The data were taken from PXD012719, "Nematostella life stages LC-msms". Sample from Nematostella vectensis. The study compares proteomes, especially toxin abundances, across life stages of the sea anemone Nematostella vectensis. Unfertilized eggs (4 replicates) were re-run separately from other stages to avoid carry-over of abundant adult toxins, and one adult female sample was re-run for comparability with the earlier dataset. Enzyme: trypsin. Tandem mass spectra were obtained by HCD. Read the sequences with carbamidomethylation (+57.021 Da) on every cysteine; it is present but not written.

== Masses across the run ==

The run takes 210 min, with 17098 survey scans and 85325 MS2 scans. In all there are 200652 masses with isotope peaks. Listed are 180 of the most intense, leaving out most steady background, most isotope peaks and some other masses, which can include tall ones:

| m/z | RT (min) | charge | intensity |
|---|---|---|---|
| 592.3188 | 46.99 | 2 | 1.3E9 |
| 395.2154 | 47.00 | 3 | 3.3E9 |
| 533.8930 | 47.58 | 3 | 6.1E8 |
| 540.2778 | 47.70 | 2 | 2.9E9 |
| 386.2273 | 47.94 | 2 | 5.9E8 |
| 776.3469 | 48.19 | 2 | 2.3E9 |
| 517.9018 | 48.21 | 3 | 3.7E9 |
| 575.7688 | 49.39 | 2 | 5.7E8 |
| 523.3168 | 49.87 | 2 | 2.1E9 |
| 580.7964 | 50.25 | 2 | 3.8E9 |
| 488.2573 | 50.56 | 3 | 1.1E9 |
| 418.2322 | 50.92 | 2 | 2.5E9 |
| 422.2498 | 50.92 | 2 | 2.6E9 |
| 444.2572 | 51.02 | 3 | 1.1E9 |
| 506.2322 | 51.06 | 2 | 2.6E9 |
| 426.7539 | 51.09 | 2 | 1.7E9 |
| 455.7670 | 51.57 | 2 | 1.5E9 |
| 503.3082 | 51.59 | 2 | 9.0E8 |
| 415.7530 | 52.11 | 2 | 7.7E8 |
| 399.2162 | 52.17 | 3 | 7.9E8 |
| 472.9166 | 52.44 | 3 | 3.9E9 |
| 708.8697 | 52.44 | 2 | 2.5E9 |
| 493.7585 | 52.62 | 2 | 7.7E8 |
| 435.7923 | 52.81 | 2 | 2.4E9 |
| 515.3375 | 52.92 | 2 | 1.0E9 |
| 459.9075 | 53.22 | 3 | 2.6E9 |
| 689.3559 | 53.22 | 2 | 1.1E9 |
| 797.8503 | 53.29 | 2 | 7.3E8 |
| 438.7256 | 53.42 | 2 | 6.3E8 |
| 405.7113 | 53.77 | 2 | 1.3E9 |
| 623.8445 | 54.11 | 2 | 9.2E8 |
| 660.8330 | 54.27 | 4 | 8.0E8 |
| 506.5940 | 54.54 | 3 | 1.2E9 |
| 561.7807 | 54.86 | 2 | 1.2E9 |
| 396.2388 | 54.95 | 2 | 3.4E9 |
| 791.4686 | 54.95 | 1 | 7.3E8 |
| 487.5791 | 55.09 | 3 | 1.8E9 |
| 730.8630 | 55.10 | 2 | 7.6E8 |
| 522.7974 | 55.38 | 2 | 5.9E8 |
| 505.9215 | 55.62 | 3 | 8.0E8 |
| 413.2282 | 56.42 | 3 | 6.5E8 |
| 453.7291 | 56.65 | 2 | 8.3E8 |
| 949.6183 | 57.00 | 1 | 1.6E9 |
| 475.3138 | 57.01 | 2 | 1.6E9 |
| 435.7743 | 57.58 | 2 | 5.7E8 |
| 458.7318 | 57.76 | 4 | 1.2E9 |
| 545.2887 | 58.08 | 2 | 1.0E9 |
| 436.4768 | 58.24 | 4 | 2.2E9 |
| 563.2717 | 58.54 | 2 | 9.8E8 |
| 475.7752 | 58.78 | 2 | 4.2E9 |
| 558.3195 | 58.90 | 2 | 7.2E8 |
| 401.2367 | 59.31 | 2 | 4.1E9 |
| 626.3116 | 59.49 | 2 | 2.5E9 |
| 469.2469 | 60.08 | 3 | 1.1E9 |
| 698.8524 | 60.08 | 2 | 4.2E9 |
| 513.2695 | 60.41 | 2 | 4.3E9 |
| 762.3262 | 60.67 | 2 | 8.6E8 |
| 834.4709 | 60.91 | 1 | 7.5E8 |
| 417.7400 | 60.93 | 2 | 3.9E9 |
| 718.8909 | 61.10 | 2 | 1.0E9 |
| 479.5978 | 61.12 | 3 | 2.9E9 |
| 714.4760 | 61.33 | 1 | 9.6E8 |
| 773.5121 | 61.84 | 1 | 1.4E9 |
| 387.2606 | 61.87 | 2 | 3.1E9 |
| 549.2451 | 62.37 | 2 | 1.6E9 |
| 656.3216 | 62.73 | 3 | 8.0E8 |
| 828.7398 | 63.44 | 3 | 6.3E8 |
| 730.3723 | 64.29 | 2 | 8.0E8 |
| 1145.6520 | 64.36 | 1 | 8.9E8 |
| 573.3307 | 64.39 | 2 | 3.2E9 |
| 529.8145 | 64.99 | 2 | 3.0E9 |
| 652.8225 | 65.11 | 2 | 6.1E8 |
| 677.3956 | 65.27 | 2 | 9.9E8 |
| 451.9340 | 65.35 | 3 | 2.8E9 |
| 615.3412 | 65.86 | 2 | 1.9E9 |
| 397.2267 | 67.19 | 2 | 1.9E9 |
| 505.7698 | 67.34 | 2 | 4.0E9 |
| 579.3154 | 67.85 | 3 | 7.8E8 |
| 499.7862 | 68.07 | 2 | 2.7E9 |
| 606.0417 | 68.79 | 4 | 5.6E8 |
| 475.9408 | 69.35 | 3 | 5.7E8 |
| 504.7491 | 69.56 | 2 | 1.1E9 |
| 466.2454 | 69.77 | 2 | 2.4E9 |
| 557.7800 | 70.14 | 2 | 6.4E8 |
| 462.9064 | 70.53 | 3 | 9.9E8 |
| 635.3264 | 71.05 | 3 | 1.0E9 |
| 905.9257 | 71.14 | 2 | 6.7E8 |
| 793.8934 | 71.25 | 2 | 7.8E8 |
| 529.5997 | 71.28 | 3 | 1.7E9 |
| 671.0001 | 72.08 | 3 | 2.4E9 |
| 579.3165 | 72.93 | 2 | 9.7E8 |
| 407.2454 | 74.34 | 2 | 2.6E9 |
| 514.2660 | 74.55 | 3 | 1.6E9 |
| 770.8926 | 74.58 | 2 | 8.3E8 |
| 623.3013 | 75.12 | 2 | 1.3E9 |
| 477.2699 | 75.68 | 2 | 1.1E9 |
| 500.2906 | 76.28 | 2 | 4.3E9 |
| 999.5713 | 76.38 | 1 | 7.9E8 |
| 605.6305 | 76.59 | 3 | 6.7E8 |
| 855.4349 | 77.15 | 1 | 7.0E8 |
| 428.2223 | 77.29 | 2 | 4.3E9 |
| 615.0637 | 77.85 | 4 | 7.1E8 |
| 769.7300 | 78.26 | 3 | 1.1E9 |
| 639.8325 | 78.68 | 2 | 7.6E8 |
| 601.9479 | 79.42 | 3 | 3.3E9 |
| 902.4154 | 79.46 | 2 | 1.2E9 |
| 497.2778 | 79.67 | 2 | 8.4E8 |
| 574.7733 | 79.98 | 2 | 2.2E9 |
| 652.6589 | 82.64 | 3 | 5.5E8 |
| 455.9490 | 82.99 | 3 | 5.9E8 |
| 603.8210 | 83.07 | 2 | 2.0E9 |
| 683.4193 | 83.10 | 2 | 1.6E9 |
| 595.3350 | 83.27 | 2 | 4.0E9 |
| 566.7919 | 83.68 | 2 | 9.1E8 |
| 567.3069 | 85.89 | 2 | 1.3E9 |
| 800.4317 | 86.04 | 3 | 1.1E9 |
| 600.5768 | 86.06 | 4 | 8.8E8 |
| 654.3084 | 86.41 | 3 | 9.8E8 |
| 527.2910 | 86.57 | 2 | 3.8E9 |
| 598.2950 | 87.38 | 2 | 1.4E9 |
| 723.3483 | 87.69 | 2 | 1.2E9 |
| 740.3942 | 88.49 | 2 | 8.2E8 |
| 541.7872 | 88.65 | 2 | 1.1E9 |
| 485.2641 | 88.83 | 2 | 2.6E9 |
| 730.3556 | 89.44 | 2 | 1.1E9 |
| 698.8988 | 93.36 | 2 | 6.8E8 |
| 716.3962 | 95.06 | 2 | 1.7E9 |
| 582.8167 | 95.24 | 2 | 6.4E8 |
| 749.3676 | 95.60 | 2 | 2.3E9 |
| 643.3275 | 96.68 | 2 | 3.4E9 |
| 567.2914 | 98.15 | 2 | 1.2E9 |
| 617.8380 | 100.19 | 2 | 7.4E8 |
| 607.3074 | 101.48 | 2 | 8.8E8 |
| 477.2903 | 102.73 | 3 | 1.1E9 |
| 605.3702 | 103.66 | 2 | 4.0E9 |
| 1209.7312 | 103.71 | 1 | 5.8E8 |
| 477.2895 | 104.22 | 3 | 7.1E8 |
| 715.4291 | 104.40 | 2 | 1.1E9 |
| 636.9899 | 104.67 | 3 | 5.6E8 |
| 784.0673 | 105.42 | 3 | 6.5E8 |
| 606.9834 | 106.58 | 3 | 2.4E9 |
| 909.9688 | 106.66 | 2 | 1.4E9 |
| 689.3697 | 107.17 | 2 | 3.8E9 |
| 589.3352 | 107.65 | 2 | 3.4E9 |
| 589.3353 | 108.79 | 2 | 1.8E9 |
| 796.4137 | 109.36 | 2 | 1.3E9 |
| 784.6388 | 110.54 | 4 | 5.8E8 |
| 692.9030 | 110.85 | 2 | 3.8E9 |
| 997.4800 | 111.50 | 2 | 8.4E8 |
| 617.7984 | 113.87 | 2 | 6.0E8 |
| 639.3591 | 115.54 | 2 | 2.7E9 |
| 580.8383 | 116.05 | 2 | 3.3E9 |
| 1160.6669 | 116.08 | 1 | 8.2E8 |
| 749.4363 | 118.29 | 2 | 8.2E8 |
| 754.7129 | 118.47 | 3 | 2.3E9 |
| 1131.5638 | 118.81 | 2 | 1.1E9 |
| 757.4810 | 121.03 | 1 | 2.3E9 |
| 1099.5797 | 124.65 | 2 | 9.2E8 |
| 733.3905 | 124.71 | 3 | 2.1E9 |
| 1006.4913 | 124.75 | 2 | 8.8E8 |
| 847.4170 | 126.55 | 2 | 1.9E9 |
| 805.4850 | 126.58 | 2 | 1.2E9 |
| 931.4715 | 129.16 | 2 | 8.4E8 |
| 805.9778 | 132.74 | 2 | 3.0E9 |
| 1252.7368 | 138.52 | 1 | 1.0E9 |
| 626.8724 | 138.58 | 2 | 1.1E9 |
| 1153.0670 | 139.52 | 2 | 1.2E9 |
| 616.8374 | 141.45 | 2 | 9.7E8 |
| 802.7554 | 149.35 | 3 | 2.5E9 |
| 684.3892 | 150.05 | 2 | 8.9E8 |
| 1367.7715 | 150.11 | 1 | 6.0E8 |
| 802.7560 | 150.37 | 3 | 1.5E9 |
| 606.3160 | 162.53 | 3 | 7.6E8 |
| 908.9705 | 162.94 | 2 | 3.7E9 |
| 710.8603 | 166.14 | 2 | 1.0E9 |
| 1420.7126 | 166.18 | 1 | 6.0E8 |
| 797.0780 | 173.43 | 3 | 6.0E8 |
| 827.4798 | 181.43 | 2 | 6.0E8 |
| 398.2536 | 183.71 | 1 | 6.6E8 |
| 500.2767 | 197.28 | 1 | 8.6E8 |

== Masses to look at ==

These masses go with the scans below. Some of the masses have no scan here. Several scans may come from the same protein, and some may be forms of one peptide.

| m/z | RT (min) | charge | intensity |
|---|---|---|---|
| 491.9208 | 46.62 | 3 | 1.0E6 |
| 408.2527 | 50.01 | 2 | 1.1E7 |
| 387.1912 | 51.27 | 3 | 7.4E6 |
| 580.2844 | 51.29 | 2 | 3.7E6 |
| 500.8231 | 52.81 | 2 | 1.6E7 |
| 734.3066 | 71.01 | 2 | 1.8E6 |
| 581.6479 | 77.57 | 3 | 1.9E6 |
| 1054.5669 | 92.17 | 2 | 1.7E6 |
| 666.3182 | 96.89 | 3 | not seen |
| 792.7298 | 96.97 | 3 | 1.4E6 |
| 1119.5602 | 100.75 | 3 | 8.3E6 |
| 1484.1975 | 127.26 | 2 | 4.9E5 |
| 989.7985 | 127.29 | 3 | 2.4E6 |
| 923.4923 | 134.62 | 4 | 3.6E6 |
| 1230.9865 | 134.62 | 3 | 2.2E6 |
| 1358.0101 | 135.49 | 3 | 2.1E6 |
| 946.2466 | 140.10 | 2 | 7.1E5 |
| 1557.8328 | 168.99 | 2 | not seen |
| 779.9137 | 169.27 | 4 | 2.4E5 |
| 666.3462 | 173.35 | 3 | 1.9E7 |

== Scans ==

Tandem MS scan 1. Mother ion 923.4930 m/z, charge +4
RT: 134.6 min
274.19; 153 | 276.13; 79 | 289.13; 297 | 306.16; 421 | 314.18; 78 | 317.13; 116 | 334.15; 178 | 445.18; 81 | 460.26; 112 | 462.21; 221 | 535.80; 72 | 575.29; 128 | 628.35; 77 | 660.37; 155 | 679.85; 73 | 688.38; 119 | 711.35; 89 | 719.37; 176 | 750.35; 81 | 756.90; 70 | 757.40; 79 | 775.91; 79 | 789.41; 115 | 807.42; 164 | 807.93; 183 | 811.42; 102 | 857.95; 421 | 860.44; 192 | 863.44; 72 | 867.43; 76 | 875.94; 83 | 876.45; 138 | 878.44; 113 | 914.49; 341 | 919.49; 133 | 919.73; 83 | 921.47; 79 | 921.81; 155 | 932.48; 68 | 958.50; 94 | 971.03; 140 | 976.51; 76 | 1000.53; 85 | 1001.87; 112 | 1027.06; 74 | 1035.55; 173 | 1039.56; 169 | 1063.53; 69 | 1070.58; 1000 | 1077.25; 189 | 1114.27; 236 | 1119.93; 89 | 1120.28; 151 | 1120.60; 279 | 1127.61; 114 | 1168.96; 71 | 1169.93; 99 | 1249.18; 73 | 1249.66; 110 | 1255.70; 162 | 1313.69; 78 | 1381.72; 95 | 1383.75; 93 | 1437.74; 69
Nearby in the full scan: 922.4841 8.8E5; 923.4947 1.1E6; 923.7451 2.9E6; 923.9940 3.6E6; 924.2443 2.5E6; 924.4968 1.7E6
Annotation: 274.19 y2 +VR, 460.26 y4 +GE, 660.37 y6 +SL, 789.41 y7 +E, 860.44 y8 +A, 1070.58 y10 +PL, 535.80 y10++, 1255.70 y12 +GK, 628.35 y12++, 1383.75 y13 +Q, 756.90 y14++ +E, 807.42 y15++ +T, 857.95 y16++ +T, 914.49 y17++ +L, 971.03 y18++ +L, 1035.55 y19++ +E, 1127.61 y21++ +LA, 1249.18 y23++ +NE, 1381.72 y25++ +HQ, 921.47 y25+++, 1001.87 y27+++ +LQ, 1077.25 y29+++ +LI, 1119.93 y30+++ +Q, 1168.96 y31+++ +F, 334.15 b2 +WF, 462.21 b3 +Q, 575.29 b4 +L, 688.38 b5 +I, 1437.74 b11, 719.37 b11++, 775.91 b12++ +L, 811.42 b13++ +A, 875.94 b14++ +E, 932.48 b15++ +L, 1039.56 b17++ +LT, 1027.06 y19-NH3++, 445.18 b3-NH3, 867.43 b14-NH3++, 306.16 a2, 276.13 internal FQ, 757.40 y14++ isotope, 807.93 y15++ isotope, 876.45 b14++ isotope, 921.81 y25+++ isotope
Sequence: WFQLILQHQNELAELLTTEQGKPLAESLGEVR - 99%
From: Succinate-semialdehyde dehydrogenase (NEMVEDRAFT_v1g162370, A7RT61)

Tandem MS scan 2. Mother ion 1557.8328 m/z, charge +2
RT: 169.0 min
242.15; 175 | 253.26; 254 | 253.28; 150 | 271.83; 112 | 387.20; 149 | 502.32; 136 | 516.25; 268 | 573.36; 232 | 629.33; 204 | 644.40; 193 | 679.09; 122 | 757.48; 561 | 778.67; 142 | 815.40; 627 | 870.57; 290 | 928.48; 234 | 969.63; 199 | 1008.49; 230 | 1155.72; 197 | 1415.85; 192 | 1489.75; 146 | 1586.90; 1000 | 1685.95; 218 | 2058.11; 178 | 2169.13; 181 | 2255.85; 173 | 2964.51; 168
Annotation: 502.32 y4, 573.36 y5 +A, 644.40 y6 +A, 757.48 y7 +L, 870.57 y8 +I, 969.63 y9 +V, 1155.72 y11 +SV, 1586.90 y16, 1685.95 y17 +V, 2058.11 y20 +DQE, 387.20 b3 +ILC, 516.25 b4 +E, 629.33 b5 +L, 815.40 b7 +AD, 928.48 b8 +L, 2169.13 y21-NH3, 242.15 internal LQ
Sequence: ILCELADLQDQEVGDGTTSVVILAAELLK with an M+1 precursor - 90%
From: T-complex protein 1 subunit alpha (NEMVEDRAFT_v1g109595, A7S924)

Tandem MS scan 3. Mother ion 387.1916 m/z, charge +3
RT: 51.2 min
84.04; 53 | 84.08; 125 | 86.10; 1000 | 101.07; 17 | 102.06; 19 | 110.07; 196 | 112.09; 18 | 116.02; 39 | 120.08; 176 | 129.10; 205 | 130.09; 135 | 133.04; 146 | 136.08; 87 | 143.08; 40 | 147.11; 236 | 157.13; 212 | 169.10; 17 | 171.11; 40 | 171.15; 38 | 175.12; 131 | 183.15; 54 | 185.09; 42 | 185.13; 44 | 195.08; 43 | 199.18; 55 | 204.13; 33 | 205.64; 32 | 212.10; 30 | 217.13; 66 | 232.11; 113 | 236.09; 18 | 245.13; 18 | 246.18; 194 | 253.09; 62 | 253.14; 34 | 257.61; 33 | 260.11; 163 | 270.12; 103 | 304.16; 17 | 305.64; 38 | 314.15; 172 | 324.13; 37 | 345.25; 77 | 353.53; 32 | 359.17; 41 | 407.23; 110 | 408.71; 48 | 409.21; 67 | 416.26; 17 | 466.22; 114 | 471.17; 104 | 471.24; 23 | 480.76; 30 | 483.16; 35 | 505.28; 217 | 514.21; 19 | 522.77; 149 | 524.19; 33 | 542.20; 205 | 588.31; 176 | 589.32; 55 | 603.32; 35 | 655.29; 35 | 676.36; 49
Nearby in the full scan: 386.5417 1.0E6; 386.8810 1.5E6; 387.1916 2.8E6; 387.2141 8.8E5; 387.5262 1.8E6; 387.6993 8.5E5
Annotation: 147.11 y1 +K, 246.18 y2 +V, 345.25 y3 +V, 505.28 y4 +C, 253.14 y4++, 471.17 b4, 236.09 b4++, 542.20 b5 +A, 655.29 b6 +I, 129.10 y1-H2O, 130.09 y1-NH3, 524.19 b5-H2O, 514.21 a5, 157.13 internal AI-CO, 185.13 internal AI, 232.11 internal CV-CO, 253.09 internal HD, 260.11 internal CV, 324.13 internal HDA, 359.17 internal CVV, 84.08 imm. K-NH3, 86.10 imm. L/I, 110.07 imm. H, 133.04 imm. C(cam)
Sequence: SMHDAICVVK - 99%
From: T-complex protein 1 subunit alpha (NEMVEDRAFT_v1g109595, A7S924)

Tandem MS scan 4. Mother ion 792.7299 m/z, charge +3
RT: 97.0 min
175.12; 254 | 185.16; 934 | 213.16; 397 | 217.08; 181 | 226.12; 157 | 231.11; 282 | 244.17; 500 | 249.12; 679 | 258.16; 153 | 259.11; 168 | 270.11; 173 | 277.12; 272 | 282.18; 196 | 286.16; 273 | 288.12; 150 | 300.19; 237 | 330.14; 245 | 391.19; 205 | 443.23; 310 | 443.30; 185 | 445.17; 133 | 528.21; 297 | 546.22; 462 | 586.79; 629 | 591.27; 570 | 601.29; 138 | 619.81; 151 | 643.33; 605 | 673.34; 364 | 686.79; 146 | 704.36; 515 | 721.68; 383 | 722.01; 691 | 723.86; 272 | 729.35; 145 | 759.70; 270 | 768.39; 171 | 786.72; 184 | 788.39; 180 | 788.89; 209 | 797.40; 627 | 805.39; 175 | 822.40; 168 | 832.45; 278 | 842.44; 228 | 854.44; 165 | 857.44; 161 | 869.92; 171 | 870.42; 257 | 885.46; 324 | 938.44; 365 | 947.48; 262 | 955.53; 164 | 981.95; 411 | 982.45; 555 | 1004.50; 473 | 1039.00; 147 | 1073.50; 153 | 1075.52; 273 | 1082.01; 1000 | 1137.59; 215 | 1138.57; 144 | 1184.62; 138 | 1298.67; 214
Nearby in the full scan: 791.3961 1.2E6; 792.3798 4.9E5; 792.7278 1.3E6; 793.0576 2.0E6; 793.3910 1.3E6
Annotation: 175.12 y1 +R, 947.48 y7, 586.79 y10++ +GPA, 249.12 b2 +TF, 788.89 b13++, 870.42 b14++ +Y, 231.11 b2-H2O, 786.72 prec-H2O+++
Sequence: TFWKRIENEGPAFYYDLAR - 35%
From: Galactose-3-O-sulfotransferase (NEMVEDRAFT_v1g41969, A7SW70), if the peptide is right

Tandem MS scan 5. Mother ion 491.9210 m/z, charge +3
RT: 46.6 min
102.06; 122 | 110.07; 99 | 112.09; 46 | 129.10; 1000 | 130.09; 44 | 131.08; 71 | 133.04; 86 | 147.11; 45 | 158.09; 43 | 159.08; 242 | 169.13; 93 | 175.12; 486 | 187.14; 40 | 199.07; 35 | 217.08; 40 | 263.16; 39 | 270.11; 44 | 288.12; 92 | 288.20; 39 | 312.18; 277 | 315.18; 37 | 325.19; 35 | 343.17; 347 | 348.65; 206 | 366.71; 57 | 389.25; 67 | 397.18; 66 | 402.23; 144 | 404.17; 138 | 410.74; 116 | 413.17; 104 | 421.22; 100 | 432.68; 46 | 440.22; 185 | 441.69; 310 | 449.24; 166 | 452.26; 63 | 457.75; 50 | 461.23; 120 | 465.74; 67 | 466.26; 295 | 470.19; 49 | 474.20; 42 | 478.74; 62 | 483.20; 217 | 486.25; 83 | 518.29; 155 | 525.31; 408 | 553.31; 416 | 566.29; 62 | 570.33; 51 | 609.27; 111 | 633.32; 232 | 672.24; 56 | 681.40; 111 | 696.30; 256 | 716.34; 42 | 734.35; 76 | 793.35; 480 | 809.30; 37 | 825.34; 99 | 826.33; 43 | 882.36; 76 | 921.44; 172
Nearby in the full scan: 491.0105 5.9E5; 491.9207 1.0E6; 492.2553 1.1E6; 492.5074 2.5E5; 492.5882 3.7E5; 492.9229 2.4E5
Annotation: 175.12 y1 +R, 288.20 y2 +I, 389.25 y3 +T, 518.29 y4 +E, 633.32 y5 +D, 793.35 y6 +C, 397.18 y6++, 921.44 y7 +K, 461.23 y7++, 566.29 y9++ +PI, 343.17 b3 +RGE, 440.22 b4 +P, 553.31 b5 +I, 681.40 b6 +K, 421.22 b7++ +C, 478.74 b8++ +D, 158.09 y1-NH3, 315.18 a3, 525.31 a5, 486.25 prec-NH3+++, 102.06 imm. E, 112.09 imm. R-NH3, 133.04 imm. C(cam)
Sequence: RGEPIKCDETIR - 99%
From: MIR domain-containing protein (NEMVEDRAFT_v1g240417, A7RSN3)

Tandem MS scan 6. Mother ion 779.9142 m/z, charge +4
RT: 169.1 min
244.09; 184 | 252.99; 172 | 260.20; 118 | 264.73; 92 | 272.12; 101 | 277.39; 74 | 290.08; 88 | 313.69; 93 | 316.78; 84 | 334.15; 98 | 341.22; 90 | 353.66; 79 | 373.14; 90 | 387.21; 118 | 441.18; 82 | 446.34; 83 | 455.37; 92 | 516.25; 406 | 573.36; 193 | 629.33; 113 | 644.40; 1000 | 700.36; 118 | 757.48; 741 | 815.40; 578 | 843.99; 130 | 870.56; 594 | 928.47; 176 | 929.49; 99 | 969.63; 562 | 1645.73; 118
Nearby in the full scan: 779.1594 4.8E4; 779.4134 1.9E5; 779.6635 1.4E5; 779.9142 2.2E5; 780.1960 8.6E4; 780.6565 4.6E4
Annotation: 260.20 y2 +LK, 573.36 y5 +AEL, 644.40 y6 +A, 757.48 y7 +L, 870.56 y8 +I, 969.63 y9 +V, 387.21 b3 +ILC, 516.25 b4 +E, 629.33 b5 +L, 700.36 b6 +A, 815.40 b7 +D, 928.47 b8 +L, 244.09 internal QD, 272.12 internal VGD, 373.14 internal DQE
Sequence: ILCELADLQDQEVGDGTTSVVILAAELLK with an M+3 precursor - 85%
From: T-complex protein 1 subunit alpha (NEMVEDRAFT_v1g109595, A7S924)

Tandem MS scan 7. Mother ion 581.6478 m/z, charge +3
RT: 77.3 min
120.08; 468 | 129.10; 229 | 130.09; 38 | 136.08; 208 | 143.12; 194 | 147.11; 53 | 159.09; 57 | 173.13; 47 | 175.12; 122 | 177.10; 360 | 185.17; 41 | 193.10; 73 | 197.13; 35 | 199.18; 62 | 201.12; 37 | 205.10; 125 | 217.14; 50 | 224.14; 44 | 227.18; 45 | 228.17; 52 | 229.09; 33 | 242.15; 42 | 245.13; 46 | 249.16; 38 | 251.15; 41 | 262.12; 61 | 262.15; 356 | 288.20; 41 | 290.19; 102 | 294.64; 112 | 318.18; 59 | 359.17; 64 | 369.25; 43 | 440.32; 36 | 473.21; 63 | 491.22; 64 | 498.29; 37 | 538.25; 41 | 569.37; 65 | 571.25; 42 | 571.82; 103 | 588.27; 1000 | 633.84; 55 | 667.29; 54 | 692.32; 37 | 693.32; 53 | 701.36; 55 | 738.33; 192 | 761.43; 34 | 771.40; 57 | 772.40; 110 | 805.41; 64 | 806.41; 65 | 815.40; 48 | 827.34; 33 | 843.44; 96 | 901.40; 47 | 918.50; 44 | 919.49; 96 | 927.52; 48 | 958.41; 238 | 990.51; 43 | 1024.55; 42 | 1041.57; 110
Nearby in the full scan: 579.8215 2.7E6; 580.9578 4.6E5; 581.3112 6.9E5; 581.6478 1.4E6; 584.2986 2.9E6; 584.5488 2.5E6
Annotation: no assignments
Sequence: not identified

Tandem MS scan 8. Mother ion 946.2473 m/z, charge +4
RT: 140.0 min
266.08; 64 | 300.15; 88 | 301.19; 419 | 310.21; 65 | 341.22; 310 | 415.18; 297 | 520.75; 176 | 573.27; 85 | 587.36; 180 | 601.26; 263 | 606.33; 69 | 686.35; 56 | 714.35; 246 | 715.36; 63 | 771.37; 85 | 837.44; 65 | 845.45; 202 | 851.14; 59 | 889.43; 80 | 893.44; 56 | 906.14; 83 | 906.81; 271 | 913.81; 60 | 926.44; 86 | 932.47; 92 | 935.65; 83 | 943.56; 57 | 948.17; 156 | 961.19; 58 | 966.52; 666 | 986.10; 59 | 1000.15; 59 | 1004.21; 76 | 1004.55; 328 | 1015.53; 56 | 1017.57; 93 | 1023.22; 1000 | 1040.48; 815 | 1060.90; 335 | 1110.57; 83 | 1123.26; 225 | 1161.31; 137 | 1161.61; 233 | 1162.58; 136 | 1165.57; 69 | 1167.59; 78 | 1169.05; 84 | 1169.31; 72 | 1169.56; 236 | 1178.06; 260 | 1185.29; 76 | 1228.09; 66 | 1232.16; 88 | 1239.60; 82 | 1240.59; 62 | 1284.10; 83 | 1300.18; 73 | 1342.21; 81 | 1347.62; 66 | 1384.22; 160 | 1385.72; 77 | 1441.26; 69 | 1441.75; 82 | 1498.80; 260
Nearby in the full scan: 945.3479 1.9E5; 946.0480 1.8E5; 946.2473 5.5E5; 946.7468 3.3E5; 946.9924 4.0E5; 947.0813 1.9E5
Annotation: 301.19 y3 +PGK, 606.33 y6 +TGF, 966.52 y27+++, 1004.21 y28+++ +I, 1023.22 y29+++ +G, 1060.90 y30+++ +L, 300.15 b3 +DLA, 415.18 b4 +D, 601.26 b5 +W, 714.35 b6 +L, 771.37 b7 +G, 926.44 b17++, 573.27 a5, 686.35 a6, 310.21 internal VPL, 341.22 internal LGIG, 1004.55 y28+++ isotope
Sequence: DLADWLGIGSAGMFNFRPSVRPVPLEVHITGFPGK with an M+1 precursor - 70%; alternatively DLADWLGIGSAGMFN[Deamidated]FRPSVRPVPLEVHITGFPGK - 20%
From: Activating signal cointegrator 1 complex subunit 3 (NEMVEDRAFT_v1g88887, A7RPC5)

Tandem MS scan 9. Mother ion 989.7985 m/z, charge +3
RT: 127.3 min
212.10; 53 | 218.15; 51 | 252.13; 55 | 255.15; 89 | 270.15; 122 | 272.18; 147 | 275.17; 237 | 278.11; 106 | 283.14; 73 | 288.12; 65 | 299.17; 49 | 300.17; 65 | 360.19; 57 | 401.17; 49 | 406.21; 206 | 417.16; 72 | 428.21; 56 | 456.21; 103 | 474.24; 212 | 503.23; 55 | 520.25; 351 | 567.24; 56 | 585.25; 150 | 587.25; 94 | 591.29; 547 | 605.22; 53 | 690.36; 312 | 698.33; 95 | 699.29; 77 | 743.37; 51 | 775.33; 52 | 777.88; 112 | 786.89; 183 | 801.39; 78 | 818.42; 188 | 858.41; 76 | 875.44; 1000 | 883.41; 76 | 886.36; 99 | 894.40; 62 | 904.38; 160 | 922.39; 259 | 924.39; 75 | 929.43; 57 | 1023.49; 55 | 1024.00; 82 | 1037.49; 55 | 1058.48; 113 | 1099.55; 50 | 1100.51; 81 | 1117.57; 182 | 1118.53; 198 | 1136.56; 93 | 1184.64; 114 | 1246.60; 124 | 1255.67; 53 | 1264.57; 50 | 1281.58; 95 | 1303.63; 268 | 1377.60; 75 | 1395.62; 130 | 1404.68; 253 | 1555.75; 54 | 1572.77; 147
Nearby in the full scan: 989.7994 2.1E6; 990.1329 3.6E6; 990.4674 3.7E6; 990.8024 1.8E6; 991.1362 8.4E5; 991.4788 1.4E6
Annotation: 218.15 y2 +AK, 275.17 y3 +G, 406.21 y4 +M, 520.25 y5 +N, 591.29 y6 +A, 690.36 y7 +V, 818.42 y8 +Q, 875.44 y9 +G, 1117.57 y11 +EL, 1246.60 y12 +E, 1303.63 y13 +G, 1404.68 y14 +T, 1572.77 y16 +PA, 786.89 y16++, 1023.49 y20++, 300.17 b2 +WL, 587.25 b5 +DGD, 775.33 b7 +ST, 922.39 b8 +F, 1281.58 b11 +PVY, 1395.62 b12 +N, 503.23 y5-NH3, 801.39 y8-NH3, 858.41 y9-NH3, 1099.55 y11-H2O, 1555.75 y16-NH3, 777.88 y16-H2O++, 904.38 b8-H2O, 1100.51 b10-H2O, 272.18 a2, 894.40 a8, 212.10 internal NP, 252.13 internal PAT-H2O, 270.15 internal PAT, 278.11 internal YN, 283.14 internal NPA, 288.12 internal TGE, 299.17 internal LGQ, 360.19 internal PVY, 401.17 internal LDGD, 417.16 internal TGEE, 428.21 internal ELGQ, 456.21 internal PATGE, 474.24 internal PVYN, 585.25 internal PATGEE, 1024.00 y20++ isotope
Sequence: WLDGDSTFPVYNPATGEELGQVANMGAK - 99%
From: Succinate-semialdehyde dehydrogenase (NEMVEDRAFT_v1g162370, A7RT61)

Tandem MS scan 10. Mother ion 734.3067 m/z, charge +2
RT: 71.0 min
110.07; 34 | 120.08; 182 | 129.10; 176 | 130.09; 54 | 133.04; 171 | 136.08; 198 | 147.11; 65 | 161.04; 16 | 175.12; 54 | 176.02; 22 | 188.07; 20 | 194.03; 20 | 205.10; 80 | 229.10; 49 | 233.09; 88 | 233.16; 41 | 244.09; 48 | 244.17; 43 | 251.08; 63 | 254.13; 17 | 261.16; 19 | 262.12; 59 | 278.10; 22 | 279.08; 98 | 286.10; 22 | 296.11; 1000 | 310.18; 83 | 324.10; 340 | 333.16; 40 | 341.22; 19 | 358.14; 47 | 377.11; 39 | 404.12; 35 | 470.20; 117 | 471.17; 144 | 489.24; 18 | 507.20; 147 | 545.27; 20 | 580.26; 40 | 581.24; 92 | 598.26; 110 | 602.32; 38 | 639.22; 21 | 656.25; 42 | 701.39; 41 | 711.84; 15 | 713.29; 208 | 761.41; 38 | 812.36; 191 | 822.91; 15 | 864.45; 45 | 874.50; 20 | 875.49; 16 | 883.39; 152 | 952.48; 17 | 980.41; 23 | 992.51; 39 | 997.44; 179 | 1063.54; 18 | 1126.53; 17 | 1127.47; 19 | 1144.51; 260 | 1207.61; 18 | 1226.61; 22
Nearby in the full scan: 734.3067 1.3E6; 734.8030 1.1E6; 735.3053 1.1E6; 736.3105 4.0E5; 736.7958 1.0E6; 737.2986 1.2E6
Annotation: 147.11 y1 +K, 310.18 y2 +Y, 470.20 y3 +C, 598.26 y4 +Q, 713.29 y5 +D, 812.36 y6 +V, 883.39 y7 +A, 997.44 y8 +N, 1144.51 y9 +F, 324.10 b2 +CY, 471.17 b3 +F, 656.25 b5 +NA, 129.10 y1-H2O, 130.09 y1-NH3, 581.24 y4-NH3, 639.22 b5-NH3, 133.04 a1, 296.11 a2, 244.09 internal DQ, 262.12 internal FN, 333.16 internal FNA, 404.12 internal DQC, 120.08 imm. F, 136.08 imm. Y
Sequence: CYFNAVDQCYK - 99%
From: Hydroxymethylglutaryl-CoA synthase (NEMVEDRAFT_v1g120697, A7SJQ1)

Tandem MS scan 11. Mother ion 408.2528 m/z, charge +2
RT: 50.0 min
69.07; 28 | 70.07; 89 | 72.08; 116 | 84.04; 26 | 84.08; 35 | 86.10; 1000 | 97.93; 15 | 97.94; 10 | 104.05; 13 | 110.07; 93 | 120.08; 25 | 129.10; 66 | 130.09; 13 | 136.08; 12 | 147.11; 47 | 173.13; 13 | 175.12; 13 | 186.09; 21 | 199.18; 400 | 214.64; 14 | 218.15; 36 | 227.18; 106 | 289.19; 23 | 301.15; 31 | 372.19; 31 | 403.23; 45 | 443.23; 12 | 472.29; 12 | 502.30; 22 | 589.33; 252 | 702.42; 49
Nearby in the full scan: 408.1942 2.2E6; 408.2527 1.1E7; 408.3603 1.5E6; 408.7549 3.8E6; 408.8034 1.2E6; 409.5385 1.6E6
Annotation: 147.11 y1 +K, 218.15 y2 +A, 289.19 y3 +A, 403.23 y4 +N, 502.30 y5 +V, 589.33 y6 +S, 702.42 y7 +L, 227.18 b2 +IL, 129.10 y1-H2O, 130.09 y1-NH3, 199.18 a2, 186.09 internal NA, 301.15 internal SVN, 372.19 internal SVNA, 72.08 imm. V, 84.08 imm. K-NH3, 86.10 imm. L/I
Sequence: ILSVNAAK - 99%
From: T-complex protein 1 subunit alpha (NEMVEDRAFT_v1g109595, A7S924)

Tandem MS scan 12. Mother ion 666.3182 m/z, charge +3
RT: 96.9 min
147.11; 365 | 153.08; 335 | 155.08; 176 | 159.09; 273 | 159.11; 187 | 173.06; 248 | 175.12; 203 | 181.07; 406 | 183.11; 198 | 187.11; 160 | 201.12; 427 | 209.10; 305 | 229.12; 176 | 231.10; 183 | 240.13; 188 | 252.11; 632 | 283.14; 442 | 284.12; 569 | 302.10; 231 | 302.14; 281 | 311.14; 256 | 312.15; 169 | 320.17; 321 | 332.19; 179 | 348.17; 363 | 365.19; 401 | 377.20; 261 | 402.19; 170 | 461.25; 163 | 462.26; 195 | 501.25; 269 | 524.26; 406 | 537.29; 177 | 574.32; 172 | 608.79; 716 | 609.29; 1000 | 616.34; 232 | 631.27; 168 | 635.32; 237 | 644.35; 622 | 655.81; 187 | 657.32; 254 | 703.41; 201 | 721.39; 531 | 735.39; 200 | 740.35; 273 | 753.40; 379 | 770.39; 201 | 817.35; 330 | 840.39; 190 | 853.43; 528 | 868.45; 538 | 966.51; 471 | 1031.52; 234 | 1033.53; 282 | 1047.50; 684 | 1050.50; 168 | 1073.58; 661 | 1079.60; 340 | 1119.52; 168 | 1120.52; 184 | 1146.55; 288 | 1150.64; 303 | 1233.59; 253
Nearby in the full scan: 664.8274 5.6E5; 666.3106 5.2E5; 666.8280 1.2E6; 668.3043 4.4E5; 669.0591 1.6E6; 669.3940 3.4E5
Annotation: 175.12 y1 +R, 402.19 y6++, 524.26 y8++ +PF, 229.12 b2 +EV, 1047.50 b10, 501.25 y4-H2O, 312.15 b3-H2O, 657.32 b12-H2O++, 201.12 a2
Sequence: EVTEFGSSIPFHFNETR - 90%
From: Activating signal cointegrator 1 complex subunit 3 (NEMVEDRAFT_v1g88887, A7RPC5)

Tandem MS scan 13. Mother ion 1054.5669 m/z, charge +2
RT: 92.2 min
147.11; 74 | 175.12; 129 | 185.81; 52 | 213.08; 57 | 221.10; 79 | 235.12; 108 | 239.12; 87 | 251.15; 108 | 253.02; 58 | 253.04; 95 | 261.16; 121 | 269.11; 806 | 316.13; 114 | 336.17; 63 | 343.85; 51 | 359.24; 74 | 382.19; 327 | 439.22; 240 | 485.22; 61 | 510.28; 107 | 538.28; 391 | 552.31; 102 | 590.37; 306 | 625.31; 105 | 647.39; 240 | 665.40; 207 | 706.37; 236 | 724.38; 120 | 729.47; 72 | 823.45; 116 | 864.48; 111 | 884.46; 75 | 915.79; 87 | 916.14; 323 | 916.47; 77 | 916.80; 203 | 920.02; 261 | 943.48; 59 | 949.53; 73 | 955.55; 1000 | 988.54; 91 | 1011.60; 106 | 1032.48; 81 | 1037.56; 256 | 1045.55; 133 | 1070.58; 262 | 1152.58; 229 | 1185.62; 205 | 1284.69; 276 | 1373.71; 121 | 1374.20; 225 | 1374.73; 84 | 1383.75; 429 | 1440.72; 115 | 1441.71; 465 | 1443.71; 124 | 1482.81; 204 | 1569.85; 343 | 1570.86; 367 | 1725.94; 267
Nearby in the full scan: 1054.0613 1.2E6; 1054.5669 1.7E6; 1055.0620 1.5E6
Annotation: 175.12 y1 +R, 359.24 y3 +AI, 729.47 y6 +KLE, 955.55 y8 +PE, 1070.58 y9 +D, 1185.62 y10 +D, 1284.69 y11 +V, 1383.75 y12 +V, 1482.81 y13 +V, 1569.85 y14 +S, 1725.94 y16 +GV, 920.02 y17++ +L, 988.54 y18++ +H, 269.11 b2 +MH, 382.19 b3 +L, 439.22 b4 +G, 538.28 b5 +V, 625.31 b6 +S, 724.38 b7 +V, 823.45 b8 +V, 1152.58 b11 +VDD, 706.37 b7-H2O, 510.28 a5, 1045.55 prec-NH3++, 213.08 internal DP, 251.15 internal HL, 1570.86 y14 isotope
Sequence: MHLGVSVVVDDPEKLEAIR with an M+1 precursor - 99%
From: T-complex protein 1 subunit alpha (NEMVEDRAFT_v1g109595, A7S924)

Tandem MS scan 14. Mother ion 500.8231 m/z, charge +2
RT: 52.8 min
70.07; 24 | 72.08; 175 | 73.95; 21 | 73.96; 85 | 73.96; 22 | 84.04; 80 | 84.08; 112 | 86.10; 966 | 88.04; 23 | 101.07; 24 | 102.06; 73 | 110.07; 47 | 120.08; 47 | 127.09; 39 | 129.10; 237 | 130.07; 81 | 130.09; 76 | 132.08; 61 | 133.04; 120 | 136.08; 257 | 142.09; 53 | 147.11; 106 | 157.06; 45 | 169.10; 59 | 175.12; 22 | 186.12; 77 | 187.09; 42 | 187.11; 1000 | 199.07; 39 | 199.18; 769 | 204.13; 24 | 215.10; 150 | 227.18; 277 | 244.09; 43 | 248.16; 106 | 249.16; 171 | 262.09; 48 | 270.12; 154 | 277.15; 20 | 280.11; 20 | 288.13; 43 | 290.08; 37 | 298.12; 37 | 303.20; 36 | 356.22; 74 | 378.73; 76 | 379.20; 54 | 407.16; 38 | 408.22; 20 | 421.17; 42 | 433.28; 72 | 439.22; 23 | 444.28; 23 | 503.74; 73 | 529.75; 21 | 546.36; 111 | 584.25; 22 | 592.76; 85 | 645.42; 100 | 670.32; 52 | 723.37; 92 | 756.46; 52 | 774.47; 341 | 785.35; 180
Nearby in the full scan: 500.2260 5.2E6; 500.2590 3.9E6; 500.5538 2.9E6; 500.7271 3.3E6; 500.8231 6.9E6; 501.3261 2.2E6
Annotation: 147.11 y1 +K, 248.16 y2 +T, 433.28 y4 +KG, 546.36 y5 +I, 645.42 y6 +V, 356.22 b3 +ELI, 129.10 y1-H2O, 130.09 y1-NH3, 102.06 a1, 72.08 imm. V, 84.04 imm. E-H2O, 84.08 imm. K-NH3, 86.10 imm. L/I
Sequence: ELIVIKGTK - 65%
From: T-complex protein 1 subunit alpha (NEMVEDRAFT_v1g109595, A7S924), if the peptide is right

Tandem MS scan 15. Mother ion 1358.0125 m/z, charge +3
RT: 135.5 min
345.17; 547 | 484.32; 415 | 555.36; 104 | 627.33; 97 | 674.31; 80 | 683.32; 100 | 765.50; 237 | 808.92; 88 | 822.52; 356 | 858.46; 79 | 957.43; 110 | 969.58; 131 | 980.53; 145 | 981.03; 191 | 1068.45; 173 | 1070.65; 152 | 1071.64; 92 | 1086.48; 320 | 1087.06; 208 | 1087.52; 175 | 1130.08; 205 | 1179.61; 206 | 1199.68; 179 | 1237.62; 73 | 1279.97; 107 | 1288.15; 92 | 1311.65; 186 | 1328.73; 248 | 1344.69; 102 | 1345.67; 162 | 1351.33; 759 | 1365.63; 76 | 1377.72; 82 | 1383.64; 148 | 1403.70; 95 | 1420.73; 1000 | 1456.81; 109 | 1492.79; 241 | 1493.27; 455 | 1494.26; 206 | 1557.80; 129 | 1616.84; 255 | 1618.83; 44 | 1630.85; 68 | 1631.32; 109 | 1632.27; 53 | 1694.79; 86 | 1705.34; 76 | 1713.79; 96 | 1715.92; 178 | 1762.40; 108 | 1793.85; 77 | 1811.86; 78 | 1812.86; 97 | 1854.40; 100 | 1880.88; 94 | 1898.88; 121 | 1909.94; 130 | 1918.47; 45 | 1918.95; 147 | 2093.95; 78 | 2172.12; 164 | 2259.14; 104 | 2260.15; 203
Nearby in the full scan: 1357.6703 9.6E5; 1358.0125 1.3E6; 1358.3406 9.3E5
Annotation: 484.32 y4, 555.36 y5 +A, 765.50 y7 +PL, 822.52 y8 +G, 969.58 y9 +F, 1070.65 y10 +T, 1199.68 y11 +E, 1328.73 y12 +E, 1456.81 y13 +K, 1616.84 y14 +C, 808.92 y14++, 1715.92 y15 +V, 858.46 y15++, 980.53 y17++ +ML, 2172.12 y19 +PD, 2259.14 y20 +S, 1130.08 y20++, 1179.61 y21++ +V, 1492.79 y27++, 1630.85 y29++ +FE, 1854.40 y33++, 1918.47 y34++ +Q, 1311.65 y35+++ +P, 957.43 b8, 1086.48 b9 +E, 1383.64 b12 +PTV, 1811.86 b16, 1898.88 b17 +S, 1793.85 b32++, 1909.94 y34-NH3++, 345.17 b3-H2O, 1068.45 b9-H2O, 1365.63 b12-H2O, 683.32 b12-H2O++, 1694.79 b15-H2O, 1880.88 b17-H2O, 2093.95 b19-NH3, 1351.33 prec-H2O+++, 627.33 internal PTVLTD, 981.03 y17++ isotope, 1812.86 b16 isotope, 2260.15 y20 isotope
Sequence: HPQGENFFEPTVLTDVSPDMLVCKEETFGPLAPLVR with an M+2 precursor - 99%
From: Succinate-semialdehyde dehydrogenase (NEMVEDRAFT_v1g162370, A7RT61)

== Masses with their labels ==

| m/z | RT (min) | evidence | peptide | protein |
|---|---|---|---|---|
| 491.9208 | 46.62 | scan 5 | RGEPIKCDETIR | MIR domain-containing protein (A7RSN3) |
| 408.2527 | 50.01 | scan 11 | ILSVNAAK | T-complex protein 1 subunit alpha (A7S924) |
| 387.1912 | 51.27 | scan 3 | SMHDAICVVK | T-complex protein 1 subunit alpha (A7S924) |
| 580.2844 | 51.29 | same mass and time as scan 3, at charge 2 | SMHDAICVVK | T-complex protein 1 subunit alpha (A7S924) |
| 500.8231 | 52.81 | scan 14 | ELIVIKGTK (uncertain) | T-complex protein 1 subunit alpha (A7S924), if the peptide is right |
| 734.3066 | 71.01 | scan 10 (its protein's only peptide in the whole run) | CYFNAVDQCYK | Hydroxymethylglutaryl-CoA synthase (A7SJQ1) (rests on one peptide) |
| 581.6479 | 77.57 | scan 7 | no label | - |
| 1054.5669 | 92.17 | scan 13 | MHLGVSVVVDDPEKLEAIR with an M+1 precursor | T-complex protein 1 subunit alpha (A7S924) |
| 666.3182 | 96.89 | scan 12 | EVTEFGSSIPFHFNETR | Activating signal cointegrator 1 complex subunit 3 (A7RPC5) |
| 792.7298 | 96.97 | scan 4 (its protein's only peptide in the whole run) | TFWKRIENEGPAFYYDLAR (only a guess) | Galactose-3-O-sulfotransferase (A7SW70), if the peptide is right (rests on one peptide) |
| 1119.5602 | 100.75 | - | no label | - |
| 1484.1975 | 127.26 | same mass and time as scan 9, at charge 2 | WLDGDSTFPVYNPATGEELGQVANMGAK | Succinate-semialdehyde dehydrogenase (A7RT61) |
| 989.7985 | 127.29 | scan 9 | WLDGDSTFPVYNPATGEELGQVANMGAK | Succinate-semialdehyde dehydrogenase (A7RT61) |
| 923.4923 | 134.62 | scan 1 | WFQLILQHQNELAELLTTEQGKPLAESLGEVR | Succinate-semialdehyde dehydrogenase (A7RT61) |
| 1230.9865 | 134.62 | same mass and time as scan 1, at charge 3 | WFQLILQHQNELAELLTTEQGKPLAESLGEVR | Succinate-semialdehyde dehydrogenase (A7RT61) |
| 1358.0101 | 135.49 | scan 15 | HPQGENFFEPTVLTDVSPDMLVCKEETFGPLAPLVR with an M+2 precursor | Succinate-semialdehyde dehydrogenase (A7RT61) |
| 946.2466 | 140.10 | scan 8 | DLADWLGIGSAGMFNFRPSVRPVPLEVHITGFPGK with an M+1 precursor (uncertain) | Activating signal cointegrator 1 complex subunit 3 (A7RPC5) |
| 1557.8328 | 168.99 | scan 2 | ILCELADLQDQEVGDGTTSVVILAAELLK with an M+1 precursor | T-complex protein 1 subunit alpha (A7S924) |
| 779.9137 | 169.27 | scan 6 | ILCELADLQDQEVGDGTTSVVILAAELLK with an M+3 precursor | T-complex protein 1 subunit alpha (A7S924) |
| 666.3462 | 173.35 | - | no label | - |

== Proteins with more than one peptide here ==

- Scans 1, 9 and 15: 3 peptides of Succinate-semialdehyde dehydrogenase (NEMVEDRAFT_v1g162370, A7RT61). These scans cover residues 21-48, 79-110 and 365-400 of its 491 residues.
- Scans 2, 3, 6, 11 and 13: 4 peptides of T-complex protein 1 subunit alpha (NEMVEDRAFT_v1g109595, A7S924). These scans cover residues 24-52, 196-214, 341-350 and 401-408 of its 504 residues. Scan 14 may belong here too.
- Scans 8 and 12: 2 peptides of Activating signal cointegrator 1 complex subunit 3 (NEMVEDRAFT_v1g88887, A7RPC5). These scans cover residues 161-177 and 1503-1537 of its 2187 residues.